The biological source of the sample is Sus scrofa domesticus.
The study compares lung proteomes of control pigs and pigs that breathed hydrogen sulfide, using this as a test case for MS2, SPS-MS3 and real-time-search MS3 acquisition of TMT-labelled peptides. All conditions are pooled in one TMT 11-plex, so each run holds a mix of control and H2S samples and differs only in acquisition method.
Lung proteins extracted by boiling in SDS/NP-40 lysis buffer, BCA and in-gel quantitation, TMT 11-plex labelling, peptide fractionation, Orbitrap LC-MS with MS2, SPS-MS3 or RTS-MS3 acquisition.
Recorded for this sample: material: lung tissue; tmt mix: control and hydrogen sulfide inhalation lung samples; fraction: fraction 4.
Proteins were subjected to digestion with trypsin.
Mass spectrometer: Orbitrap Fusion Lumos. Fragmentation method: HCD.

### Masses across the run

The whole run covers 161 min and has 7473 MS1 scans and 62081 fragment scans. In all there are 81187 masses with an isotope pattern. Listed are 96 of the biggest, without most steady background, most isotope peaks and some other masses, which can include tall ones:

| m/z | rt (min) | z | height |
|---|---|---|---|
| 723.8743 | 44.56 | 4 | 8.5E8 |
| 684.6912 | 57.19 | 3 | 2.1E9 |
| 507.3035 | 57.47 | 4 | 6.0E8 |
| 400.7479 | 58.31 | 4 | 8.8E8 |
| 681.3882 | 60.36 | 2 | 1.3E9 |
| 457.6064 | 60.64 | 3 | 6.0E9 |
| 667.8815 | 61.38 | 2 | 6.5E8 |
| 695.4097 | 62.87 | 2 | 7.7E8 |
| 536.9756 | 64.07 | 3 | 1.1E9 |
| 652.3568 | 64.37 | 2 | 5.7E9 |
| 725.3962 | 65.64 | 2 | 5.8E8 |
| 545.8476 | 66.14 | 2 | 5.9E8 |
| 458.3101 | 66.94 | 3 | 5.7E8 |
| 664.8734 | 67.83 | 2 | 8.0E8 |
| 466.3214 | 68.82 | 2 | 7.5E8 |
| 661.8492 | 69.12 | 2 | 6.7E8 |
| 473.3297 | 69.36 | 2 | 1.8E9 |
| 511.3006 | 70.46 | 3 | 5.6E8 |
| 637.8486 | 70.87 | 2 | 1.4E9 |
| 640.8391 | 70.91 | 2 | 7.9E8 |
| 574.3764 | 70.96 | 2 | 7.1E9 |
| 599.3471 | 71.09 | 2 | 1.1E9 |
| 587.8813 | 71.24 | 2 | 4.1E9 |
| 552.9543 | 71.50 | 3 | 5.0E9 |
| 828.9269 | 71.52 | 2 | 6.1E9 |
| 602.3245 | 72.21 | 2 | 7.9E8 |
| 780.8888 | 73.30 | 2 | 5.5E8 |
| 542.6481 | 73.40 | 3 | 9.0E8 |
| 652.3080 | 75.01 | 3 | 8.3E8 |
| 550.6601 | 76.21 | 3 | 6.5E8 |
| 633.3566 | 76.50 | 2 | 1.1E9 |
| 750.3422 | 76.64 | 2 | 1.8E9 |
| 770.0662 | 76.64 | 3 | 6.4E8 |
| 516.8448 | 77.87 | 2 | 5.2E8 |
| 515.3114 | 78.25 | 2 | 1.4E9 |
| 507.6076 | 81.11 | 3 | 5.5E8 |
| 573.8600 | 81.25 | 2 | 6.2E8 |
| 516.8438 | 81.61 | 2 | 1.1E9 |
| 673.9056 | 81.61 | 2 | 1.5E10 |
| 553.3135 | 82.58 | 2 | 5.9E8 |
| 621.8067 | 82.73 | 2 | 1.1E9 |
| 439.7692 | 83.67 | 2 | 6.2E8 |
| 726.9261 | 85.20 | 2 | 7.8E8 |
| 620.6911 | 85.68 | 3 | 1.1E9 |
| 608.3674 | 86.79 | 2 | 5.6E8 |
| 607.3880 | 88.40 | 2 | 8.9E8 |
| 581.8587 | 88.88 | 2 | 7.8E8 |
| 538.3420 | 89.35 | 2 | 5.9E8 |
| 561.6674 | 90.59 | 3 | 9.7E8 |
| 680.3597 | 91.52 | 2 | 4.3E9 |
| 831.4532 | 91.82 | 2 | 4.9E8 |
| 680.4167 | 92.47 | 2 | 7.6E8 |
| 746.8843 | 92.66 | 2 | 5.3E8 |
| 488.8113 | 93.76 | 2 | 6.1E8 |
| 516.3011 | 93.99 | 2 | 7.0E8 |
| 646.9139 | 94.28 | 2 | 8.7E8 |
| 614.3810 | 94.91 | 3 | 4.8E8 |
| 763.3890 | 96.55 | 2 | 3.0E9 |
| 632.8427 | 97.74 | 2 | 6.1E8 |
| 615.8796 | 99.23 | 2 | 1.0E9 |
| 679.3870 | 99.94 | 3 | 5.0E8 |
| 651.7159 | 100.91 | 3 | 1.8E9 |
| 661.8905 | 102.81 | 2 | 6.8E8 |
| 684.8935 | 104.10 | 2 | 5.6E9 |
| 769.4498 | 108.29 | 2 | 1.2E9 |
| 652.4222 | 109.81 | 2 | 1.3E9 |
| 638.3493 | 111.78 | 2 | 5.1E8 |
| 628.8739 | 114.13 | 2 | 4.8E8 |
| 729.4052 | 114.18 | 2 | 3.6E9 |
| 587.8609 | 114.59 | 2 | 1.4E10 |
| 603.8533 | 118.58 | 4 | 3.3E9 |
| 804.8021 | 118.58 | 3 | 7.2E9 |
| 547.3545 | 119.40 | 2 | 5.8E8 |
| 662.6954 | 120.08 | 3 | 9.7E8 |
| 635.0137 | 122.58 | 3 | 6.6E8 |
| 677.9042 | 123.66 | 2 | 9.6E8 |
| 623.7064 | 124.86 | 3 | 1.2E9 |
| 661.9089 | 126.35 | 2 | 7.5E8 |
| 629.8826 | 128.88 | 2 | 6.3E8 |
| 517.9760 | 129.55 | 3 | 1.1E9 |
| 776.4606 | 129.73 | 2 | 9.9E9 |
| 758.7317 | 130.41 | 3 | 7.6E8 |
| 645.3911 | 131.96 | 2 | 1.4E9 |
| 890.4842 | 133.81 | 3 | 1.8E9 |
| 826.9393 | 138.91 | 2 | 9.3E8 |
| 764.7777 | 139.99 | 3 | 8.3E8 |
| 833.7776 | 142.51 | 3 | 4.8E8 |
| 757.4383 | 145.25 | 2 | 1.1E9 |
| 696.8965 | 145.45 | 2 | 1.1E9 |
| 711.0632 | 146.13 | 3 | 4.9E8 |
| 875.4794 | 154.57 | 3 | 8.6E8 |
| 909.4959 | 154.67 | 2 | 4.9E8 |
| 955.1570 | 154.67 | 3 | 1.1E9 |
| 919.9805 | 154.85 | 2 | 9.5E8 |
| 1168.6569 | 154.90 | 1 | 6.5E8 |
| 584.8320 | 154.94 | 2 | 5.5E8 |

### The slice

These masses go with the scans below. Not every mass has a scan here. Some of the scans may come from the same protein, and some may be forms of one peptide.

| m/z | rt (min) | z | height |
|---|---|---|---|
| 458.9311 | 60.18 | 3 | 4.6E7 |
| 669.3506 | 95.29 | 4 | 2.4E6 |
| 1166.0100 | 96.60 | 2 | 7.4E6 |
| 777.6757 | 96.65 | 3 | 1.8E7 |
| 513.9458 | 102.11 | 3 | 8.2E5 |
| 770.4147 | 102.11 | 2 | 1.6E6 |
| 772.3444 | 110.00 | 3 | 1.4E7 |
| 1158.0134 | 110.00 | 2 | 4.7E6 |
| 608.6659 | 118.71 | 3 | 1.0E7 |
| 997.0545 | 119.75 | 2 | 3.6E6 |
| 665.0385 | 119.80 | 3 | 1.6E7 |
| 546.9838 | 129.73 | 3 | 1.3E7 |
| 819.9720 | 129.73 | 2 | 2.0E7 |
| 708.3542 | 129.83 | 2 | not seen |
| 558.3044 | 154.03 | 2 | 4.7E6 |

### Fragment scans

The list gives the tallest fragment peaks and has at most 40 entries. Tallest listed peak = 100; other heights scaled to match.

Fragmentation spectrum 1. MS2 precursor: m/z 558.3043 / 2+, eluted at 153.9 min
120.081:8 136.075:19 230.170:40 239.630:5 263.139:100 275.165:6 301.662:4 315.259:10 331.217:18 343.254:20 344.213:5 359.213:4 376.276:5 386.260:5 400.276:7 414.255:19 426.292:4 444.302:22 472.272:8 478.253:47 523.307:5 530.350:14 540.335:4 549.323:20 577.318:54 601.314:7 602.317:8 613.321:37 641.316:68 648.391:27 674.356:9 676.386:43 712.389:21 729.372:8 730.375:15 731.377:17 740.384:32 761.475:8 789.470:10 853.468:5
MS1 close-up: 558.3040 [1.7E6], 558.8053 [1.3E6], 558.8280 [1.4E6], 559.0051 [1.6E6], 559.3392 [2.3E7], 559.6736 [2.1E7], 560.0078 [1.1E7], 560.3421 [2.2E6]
Call: [TMT6plex]-TM[Oxidation]YVLPF - very likely, 90% / [TMT6plex]-TM[Oxidation]YVIPF - long shot, 5%
Annotation (best match):
120.081 8 F immonium
136.075 19 Y immonium
230.170 40 intact tag
239.630 5 none
263.139 100 y2
275.165 6 none
301.662 4 none
315.259 10 none
331.217 18 b1
343.254 20 none
344.213 5 none
359.213 4 none
376.276 5 none
386.260 5 none
400.276 7 none
414.255 19 b2-64
426.292 4 none
444.302 22 none
472.272 8 none
478.253 47 b2
523.307 5 none
530.350 14 none
540.335 4 none
549.323 20 none
577.318 54 b3-64
601.314 7 none
602.317 8 none
613.321 37 a3
641.316 68 b3
648.391 27 none
674.356 9 none
676.386 43 b4-64
712.389 21 a4
729.372 8 none
730.375 15 none
731.377 17 none
740.384 32 b4
761.475 8 none
789.470 10 b5-64
853.468 5 b5

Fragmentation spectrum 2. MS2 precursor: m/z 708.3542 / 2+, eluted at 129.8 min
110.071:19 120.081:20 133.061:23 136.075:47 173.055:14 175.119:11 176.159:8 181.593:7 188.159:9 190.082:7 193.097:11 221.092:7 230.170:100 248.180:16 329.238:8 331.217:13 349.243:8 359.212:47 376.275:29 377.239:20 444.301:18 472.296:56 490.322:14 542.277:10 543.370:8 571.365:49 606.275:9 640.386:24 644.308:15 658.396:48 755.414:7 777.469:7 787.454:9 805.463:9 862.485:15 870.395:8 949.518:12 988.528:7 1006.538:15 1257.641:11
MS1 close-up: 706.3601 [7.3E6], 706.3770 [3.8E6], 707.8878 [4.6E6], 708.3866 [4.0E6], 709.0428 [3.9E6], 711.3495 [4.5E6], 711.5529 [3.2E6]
Call: [TMT6plex]-EIVSFGSGYGGN - near certain, 99%
Annotation:
110.071 19 none
120.081 20 F immonium
133.061 23 y1
136.075 47 Y immonium
173.055 14 y2-17
175.119 11 none
176.159 8 none
181.593 7 none
188.159 9 none
190.082 7 y2
193.097 11 int GY-28
221.092 7 int GY
230.170 100 intact tag
248.180 16 none
329.238 8 none
331.217 13 a1
349.243 8 none
359.212 47 b1
376.275 29 none
377.239 20 none
444.301 18 a2
472.296 56 b2
490.322 14 none
542.277 10 none
543.370 8 a3
571.365 49 b3
606.275 9 none
640.386 24 b4-18
644.308 15 none
658.396 48 b4
755.414 7 none
777.469 7 a5
787.454 9 b5-18
805.463 9 b5
862.485 15 b6
870.395 8 none
949.518 12 b7
988.528 7 b8-18
1006.538 15 b8
1257.641 11 none

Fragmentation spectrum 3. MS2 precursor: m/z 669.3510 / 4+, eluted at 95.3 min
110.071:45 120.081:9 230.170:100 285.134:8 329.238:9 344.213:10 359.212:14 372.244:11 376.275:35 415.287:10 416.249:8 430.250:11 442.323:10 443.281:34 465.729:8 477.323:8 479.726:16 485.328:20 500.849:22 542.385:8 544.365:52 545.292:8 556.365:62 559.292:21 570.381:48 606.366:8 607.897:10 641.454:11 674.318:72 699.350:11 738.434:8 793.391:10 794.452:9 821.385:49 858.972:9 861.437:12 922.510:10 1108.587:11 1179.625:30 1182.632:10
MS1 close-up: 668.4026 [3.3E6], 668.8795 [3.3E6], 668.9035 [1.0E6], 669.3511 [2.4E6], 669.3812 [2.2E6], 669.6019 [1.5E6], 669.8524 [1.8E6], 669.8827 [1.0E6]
Call: [TMT6plex]-EAEN[Deamidated]FHEEEDVDVK[TMT6plex]PAK[TMT6plex] - near certain, 99%
Annotation:
110.071 45 H immonium
120.081 9 F immonium
230.170 100 intact tag
285.134 8 int FH
329.238 9 none
344.213 10 none
359.212 14 b1
372.244 11 none
376.275 35 y1
415.287 10 none
416.249 8 none
430.250 11 b2
442.323 10 none
443.281 34 none
465.729 8 none
477.323 8 none
479.726 16 b6(2+)
485.328 20 none
500.849 22 y5(2+)
542.385 8 none
544.365 52 y3
545.292 8 none
556.365 62 none
559.292 21 b3
570.381 48 none
606.366 8 none
607.897 10 y7(2+)
641.454 11 none
674.318 72 b4
699.350 11 none
738.434 8 none
793.391 10 a5
794.452 9 y10(2+)
821.385 49 b5
858.972 9 y11(2+)
861.437 12 none
922.510 10 none
1108.587 11 none
1179.625 30 none
1182.632 10 none

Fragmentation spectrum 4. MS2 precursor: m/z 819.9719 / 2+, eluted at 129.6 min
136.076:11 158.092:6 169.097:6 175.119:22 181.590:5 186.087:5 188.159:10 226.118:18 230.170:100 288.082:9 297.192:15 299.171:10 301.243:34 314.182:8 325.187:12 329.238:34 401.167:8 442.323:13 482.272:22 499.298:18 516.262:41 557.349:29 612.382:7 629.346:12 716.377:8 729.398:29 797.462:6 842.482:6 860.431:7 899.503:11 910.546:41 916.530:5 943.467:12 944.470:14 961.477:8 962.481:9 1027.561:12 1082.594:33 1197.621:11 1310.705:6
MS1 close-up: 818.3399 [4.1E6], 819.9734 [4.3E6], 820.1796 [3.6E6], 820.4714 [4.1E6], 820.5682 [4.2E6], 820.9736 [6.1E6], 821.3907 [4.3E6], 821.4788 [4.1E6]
Call: [TMT6plex]-VLN[Deamidated]GDLGQLPAGVR - near certain, 99%
Annotation:
136.076 11 none
158.092 6 y1-17
169.097 6 int PA
175.119 22 y1
181.590 5 none
186.087 5 int GQ
188.159 10 none
226.118 18 int PAG
230.170 100 intact tag
288.082 9 int N[Deamidated]GD
297.192 15 none
299.171 10 int LGQ
301.243 34 a1
314.182 8 y3-17
325.187 12 int PAGV
329.238 34 b1
401.167 8 int LN[Deamidated]GD
442.323 13 b2
482.272 22 y5-17
499.298 18 y5
516.262 41 none
557.349 29 b3
612.382 7 y6
629.346 12 none
716.377 8 none
729.398 29 b5
797.462 6 y8
842.482 6 b6
860.431 7 none
899.503 11 b7
910.546 41 y9
916.530 5 none
943.467 12 none
944.470 14 none
961.477 8 none
962.481 9 none
1027.561 12 b8
1082.594 33 y11
1197.621 11 y12
1310.705 6 y13

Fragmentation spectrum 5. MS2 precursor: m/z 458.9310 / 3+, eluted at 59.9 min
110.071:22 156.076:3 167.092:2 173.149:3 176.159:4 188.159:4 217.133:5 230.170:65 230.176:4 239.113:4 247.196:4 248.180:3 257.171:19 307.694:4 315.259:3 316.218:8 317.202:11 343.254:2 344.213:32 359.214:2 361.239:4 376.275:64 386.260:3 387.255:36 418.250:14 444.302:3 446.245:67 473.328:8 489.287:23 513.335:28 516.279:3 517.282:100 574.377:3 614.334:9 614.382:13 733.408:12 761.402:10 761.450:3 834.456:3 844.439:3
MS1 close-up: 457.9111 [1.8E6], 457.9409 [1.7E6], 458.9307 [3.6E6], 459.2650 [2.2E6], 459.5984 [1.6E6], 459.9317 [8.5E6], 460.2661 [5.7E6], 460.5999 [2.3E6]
Call: [TMT6plex]-SEAPFTHK[TMT6plex] - near certain, 99%
Annotation:
110.071 22 H immonium
156.076 3 none
167.092 2 none
173.149 3 none
176.159 4 none
188.159 4 none
217.133 5 none
230.170 65 intact tag
230.176 4 none
239.113 4 int TH
247.196 4 none
248.180 3 none
257.171 19 y2(2+)
307.694 4 y3(2+)
315.259 3 none
316.218 8 none
317.202 11 b1
343.254 2 none
344.213 32 none
359.214 2 none
361.239 4 none
376.275 64 y1
386.260 3 none
387.255 36 none
418.250 14 a2
444.302 3 none
446.245 67 b2
473.328 8 none
489.287 23 a3
513.335 28 y2
516.279 3 none
517.282 100 b3
574.377 3 none
614.334 9 b4
614.382 13 y3
733.408 12 a5
761.402 10 b5
761.450 3 y4
834.456 3 none
844.439 3 b6-18

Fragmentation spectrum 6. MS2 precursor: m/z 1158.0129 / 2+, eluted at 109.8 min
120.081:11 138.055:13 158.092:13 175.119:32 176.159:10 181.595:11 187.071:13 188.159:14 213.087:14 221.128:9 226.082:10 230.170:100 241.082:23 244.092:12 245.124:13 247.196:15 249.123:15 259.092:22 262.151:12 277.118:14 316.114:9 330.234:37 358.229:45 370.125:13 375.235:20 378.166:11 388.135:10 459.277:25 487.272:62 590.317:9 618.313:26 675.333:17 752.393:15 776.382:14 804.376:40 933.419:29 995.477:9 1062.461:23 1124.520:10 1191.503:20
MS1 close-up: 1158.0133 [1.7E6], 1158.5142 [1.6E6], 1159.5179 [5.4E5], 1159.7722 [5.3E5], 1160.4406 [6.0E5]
Call: [TMT6plex]-QEMGEEEEENETFELSR - near certain, 99%
Annotation:
120.081 11 F immonium
138.055 13 none
158.092 13 y1-17
175.119 32 y1
176.159 10 none
181.595 11 none
187.071 13 int GE
188.159 14 none
213.087 14 none
221.128 9 int TF-28
226.082 10 int EN-18
230.170 100 intact tag
241.082 23 int EE-18
244.092 12 int EN
245.124 13 y2-17
247.196 15 none
249.123 15 int TF
259.092 22 int EE
262.151 12 y2
277.118 14 int FE
316.114 9 int GEE
330.234 37 a1
358.229 45 b1
370.125 13 int EEE-18
375.235 20 y3
378.166 11 int ETF
388.135 10 int EEE
459.277 25 a2
487.272 62 b2
590.317 9 a3
618.313 26 b3
675.333 17 b4
752.393 15 y6
776.382 14 a5
804.376 40 b5
933.419 29 b6
995.477 9 y8
1062.461 23 b7
1124.520 10 y9
1191.503 20 b8

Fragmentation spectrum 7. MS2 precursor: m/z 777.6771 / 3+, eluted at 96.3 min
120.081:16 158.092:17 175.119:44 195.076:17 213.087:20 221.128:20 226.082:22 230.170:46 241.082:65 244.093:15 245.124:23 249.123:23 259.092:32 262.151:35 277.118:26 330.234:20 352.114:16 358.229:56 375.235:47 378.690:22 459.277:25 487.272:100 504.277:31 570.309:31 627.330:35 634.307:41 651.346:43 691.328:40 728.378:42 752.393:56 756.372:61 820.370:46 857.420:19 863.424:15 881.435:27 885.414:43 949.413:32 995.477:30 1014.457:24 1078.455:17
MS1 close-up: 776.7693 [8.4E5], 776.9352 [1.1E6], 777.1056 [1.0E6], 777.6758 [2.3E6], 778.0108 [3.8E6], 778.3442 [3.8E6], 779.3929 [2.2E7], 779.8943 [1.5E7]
Against scan 6, the neutral mass is about 16.00 Da heavier. Recurring here: scan 6's b1, b2, y1, y2, y3, y6 and y8. Moved by the same mass: that scan's b3 to 634.307, b4 to 691.328, b5 to 820.370, b6 to 949.413, b7 to 1078.455.
Call: [TMT6plex]-QEM[Oxidation]GEEEEENETFELSR - near certain, 99%
Annotation:
120.081 16 F immonium
158.092 17 y1-17
175.119 44 y1
195.076 17 none
213.087 20 none
221.128 20 int TF-28
226.082 22 int EN-18
230.170 46 intact tag
241.082 65 int EE-18
244.093 15 int EN
245.124 23 y2-17
249.123 23 int TF
259.092 32 int EE
262.151 35 y2
277.118 26 int FE
330.234 20 a1
352.114 16 none
358.229 56 b1
375.235 47 y3
378.690 22 none
459.277 25 a2
487.272 100 b2
504.277 31 y4
570.309 31 b3-64
627.330 35 b4-64
634.307 41 b3
651.346 43 y5
691.328 40 b4
728.378 42 none
752.393 56 y6
756.372 61 b5-64
820.370 46 b5
857.420 19 none
863.424 15 y7-18
881.435 27 y7
885.414 43 b6-64
949.413 32 b6
995.477 30 y8
1014.457 24 b7-64
1078.455 17 b7

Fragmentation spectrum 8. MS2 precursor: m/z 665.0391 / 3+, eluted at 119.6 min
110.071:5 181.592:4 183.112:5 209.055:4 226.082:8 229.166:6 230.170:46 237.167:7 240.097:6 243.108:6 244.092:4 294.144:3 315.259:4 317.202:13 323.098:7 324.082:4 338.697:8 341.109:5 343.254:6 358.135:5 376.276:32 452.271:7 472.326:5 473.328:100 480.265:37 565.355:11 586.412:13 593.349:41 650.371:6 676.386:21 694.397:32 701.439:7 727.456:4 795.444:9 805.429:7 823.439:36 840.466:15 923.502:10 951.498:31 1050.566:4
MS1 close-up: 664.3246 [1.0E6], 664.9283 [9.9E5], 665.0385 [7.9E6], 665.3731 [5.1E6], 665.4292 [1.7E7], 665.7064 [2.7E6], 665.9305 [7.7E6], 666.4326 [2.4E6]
Call: [TMT6plex]-SYLTEQVNQDLPK[TMT6plex] - near certain, 99%
Annotation:
110.071 5 none
181.592 4 none
183.112 5 none
209.055 4 none
226.082 8 none
229.166 6 none
230.170 46 intact tag
237.167 7 y2(2+)
240.097 6 none
243.108 6 int NQ
244.092 4 int QD
294.144 3 none
315.259 4 none
317.202 13 b1
323.098 7 none
324.082 4 none
338.697 8 none
341.109 5 none
343.254 6 none
358.135 5 int NQD
376.276 32 y1
452.271 7 a2
472.326 5 none
473.328 100 y2
480.265 37 b2
565.355 11 a3
586.412 13 y3
593.349 41 b3
650.371 6 none
676.386 21 b4-18
694.397 32 b4
701.439 7 y4
727.456 4 none
795.444 9 a5
805.429 7 b5-18
823.439 36 b5
840.466 15 none
923.502 10 a6
951.498 31 b6
1050.566 4 b7

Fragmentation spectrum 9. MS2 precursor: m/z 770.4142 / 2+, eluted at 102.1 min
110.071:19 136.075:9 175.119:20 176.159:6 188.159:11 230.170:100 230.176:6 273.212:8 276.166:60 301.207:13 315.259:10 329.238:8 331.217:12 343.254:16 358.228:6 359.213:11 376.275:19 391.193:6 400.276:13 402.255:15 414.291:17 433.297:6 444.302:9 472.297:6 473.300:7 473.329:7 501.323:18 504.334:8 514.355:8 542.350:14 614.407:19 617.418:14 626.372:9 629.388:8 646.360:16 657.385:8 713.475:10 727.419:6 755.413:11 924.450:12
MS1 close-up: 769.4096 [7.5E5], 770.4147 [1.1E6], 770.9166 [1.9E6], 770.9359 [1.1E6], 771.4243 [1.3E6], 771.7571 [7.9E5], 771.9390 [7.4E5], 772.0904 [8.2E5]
Call: [TMT6plex]-ATVLVYASDDTR - near certain, 99%
Annotation:
110.071 19 none
136.075 9 Y immonium
175.119 20 y1
176.159 6 none
188.159 11 none
230.170 100 intact tag
230.176 6 none
273.212 8 a1
276.166 60 y2
301.207 13 b1
315.259 10 none
329.238 8 none
331.217 12 none
343.254 16 none
358.228 6 none
359.213 11 none
376.275 19 none
391.193 6 y3
400.276 13 none
402.255 15 b2
414.291 17 none
433.297 6 none
444.302 9 none
472.297 6 none
473.300 7 none
473.329 7 a3
501.323 18 b3
504.334 8 none
514.355 8 none
542.350 14 none
614.407 19 b4
617.418 14 none
626.372 9 none
629.388 8 none
646.360 16 none
657.385 8 none
713.475 10 b5
727.419 6 none
755.413 11 none
924.450 12 none

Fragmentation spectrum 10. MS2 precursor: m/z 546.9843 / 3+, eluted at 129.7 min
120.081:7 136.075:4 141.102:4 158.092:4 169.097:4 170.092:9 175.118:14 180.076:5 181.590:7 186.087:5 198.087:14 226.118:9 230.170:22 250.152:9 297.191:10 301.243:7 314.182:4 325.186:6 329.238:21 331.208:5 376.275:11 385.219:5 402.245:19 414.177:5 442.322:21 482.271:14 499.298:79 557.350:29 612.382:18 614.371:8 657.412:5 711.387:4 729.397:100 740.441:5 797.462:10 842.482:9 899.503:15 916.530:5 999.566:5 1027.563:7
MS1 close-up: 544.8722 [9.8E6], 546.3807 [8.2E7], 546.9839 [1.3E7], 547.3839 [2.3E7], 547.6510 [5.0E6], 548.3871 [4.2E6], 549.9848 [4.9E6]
Same neutral mass as scan 4, in a different charge state and at about the same time. The peaks in common include scan 4's b5, b6, b7, b8, y1, y5, y6 and y8.
Call: [TMT6plex]-VLN[Deamidated]GDLGQLPAGVR - near certain, 99%
Annotation:
120.081 7 none
136.075 4 none
141.102 4 int PA-28
158.092 4 y1-17
169.097 4 int PA
170.092 9 none
175.118 14 y1
180.076 5 none
181.590 7 none
186.087 5 int GQ
198.087 14 none
226.118 9 int PAG
230.170 22 intact tag
250.152 9 y5(2+)
297.191 10 none
301.243 7 a1
314.182 4 y3-17
325.186 6 int PAGV
329.238 21 b1
331.208 5 y3
376.275 11 none
385.219 5 y4-17
402.245 19 y4
414.177 5 none
442.322 21 b2
482.271 14 y5-17
499.298 79 y5
557.350 29 b3
612.382 18 y6
614.371 8 b4
657.412 5 none
711.387 4 b5-18
729.397 100 b5
740.441 5 y7
797.462 10 y8
842.482 9 b6
899.503 15 b7
916.530 5 none
999.566 5 a8
1027.563 7 b8

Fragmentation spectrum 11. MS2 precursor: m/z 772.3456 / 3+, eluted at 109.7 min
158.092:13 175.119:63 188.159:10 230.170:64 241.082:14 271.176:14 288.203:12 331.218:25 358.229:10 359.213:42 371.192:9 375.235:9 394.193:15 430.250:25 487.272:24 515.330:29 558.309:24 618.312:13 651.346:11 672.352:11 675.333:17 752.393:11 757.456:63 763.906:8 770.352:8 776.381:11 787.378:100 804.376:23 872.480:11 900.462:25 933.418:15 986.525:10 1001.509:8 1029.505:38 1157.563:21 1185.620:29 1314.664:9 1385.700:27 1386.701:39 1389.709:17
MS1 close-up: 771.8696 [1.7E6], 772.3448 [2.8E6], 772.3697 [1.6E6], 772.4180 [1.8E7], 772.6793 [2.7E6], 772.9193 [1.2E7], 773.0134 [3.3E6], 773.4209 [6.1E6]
Same neutral mass as scan 6, in a different charge state and at about the same time. The peaks in common include scan 6's b2, b3, b4, b5, b6, y1, y3 and y6.
Call: [TMT6plex]-QEMGEEEEENETFELSR - near certain, 98%
Annotation:
158.092 13 y1-17
175.119 63 y1
188.159 10 none
230.170 64 intact tag
241.082 14 none
271.176 14 none
288.203 12 none
331.218 25 none
358.229 10 b1
359.213 42 none
371.192 9 none
375.235 9 y3
394.193 15 none
430.250 25 none
487.272 24 b2
515.330 29 none
558.309 24 none
618.312 13 b3
651.346 11 y5
672.352 11 none
675.333 17 b4
752.393 11 y6
757.456 63 none
763.906 8 none
770.352 8 none
776.381 11 a5
787.378 100 none
804.376 23 b5
872.480 11 none
900.462 25 none
933.418 15 b6
986.525 10 none
1001.509 8 none
1029.505 38 none
1157.563 21 none
1185.620 29 none
1314.664 9 none
1385.700 27 none
1386.701 39 none
1389.709 17 none

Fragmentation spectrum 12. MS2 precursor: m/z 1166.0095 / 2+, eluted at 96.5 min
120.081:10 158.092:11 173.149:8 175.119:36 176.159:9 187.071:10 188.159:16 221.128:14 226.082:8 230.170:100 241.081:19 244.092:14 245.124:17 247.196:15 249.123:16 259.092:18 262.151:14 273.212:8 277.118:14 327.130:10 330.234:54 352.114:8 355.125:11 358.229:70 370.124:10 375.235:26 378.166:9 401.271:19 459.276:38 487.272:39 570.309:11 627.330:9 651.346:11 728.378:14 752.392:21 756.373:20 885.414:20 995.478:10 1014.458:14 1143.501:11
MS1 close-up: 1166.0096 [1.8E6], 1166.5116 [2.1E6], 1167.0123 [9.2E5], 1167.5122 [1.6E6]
The same neutral mass as scan 7, in a different charge state and at about the same time. The peaks in common include scan 7's b1, b2, y1, y2, y3, y5, y6 and y8.
Call: [TMT6plex]-QEM[Oxidation]GEEEEENETFELSR - near certain, 99%
Annotation:
120.081 10 F immonium
158.092 11 y1-17
173.149 8 none
175.119 36 y1
176.159 9 none
187.071 10 int GE
188.159 16 none
221.128 14 int TF-28
226.082 8 int EN-18
230.170 100 intact tag
241.081 19 int EE-18
244.092 14 int EN
245.124 17 y2-17
247.196 15 none
249.123 16 int TF
259.092 18 int EE
262.151 14 y2
273.212 8 none
277.118 14 int FE
327.130 10 none
330.234 54 a1
352.114 8 none
355.125 11 none
358.229 70 b1
370.124 10 none
375.235 26 y3
378.166 9 int ETF
401.271 19 none
459.276 38 a2
487.272 39 b2
570.309 11 b3-64
627.330 9 b4-64
651.346 11 y5
728.378 14 none
752.392 21 y6
756.373 20 b5-64
885.414 20 b6-64
995.478 10 y8
1014.458 14 b7-64
1143.501 11 b8-64

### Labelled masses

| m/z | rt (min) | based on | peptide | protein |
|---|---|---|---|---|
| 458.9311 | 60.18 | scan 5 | [TMT6plex]-SEAPFTHK[TMT6plex] | NEXN |
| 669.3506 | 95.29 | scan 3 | [TMT6plex]-EAEN[Deamidated]FHEEEDVDVK[TMT6plex]PAK[TMT6plex] | NEXN |
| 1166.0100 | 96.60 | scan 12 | [TMT6plex]-QEM[Oxidation]GEEEEENETFELSR | NEXN |
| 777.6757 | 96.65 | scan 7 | [TMT6plex]-QEM[Oxidation]GEEEEENETFELSR | NEXN |
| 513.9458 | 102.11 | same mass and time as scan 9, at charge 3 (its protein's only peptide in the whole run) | [TMT6plex]-ATVLVYASDDTR | IDUA (rests on one peptide) |
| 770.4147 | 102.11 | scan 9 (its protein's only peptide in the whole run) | [TMT6plex]-ATVLVYASDDTR | IDUA (rests on one peptide) |
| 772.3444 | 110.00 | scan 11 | [TMT6plex]-QEMGEEEEENETFELSR | NEXN |
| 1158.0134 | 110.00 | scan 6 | [TMT6plex]-QEMGEEEEENETFELSR | NEXN |
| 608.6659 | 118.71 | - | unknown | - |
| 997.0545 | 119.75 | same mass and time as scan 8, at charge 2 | [TMT6plex]-SYLTEQVNQDLPK[TMT6plex] | PCK2 |
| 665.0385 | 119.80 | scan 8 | [TMT6plex]-SYLTEQVNQDLPK[TMT6plex] | PCK2 |
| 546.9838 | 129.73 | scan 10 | [TMT6plex]-VLN[Deamidated]GDLGQLPAGVR | PCK2 |
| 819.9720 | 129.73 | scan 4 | [TMT6plex]-VLN[Deamidated]GDLGQLPAGVR | PCK2 |
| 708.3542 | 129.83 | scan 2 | [TMT6plex]-EIVSFGSGYGGN | PCK2 |
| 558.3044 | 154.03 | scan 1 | [TMT6plex]-TM[Oxidation]YVLPF | PCK2 |

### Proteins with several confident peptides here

- Scans 1, 2, 4, 8 and 10: 4 peptides of Phosphoenolpyruvate carboxykinase [GTP], mitochondrial (PCK2, A0A8D0XWI0). These scans cover residues 65-78, 189-195, 278-289 and 645-657 of its 673 residues.
- Scans 3, 5, 6, 7, 11 and 12: 3 peptides of Nexilin (NEXN, A0A4X1UPZ9). These scans cover residues 453-469, 525-541 and 543-550 of its 716 residues.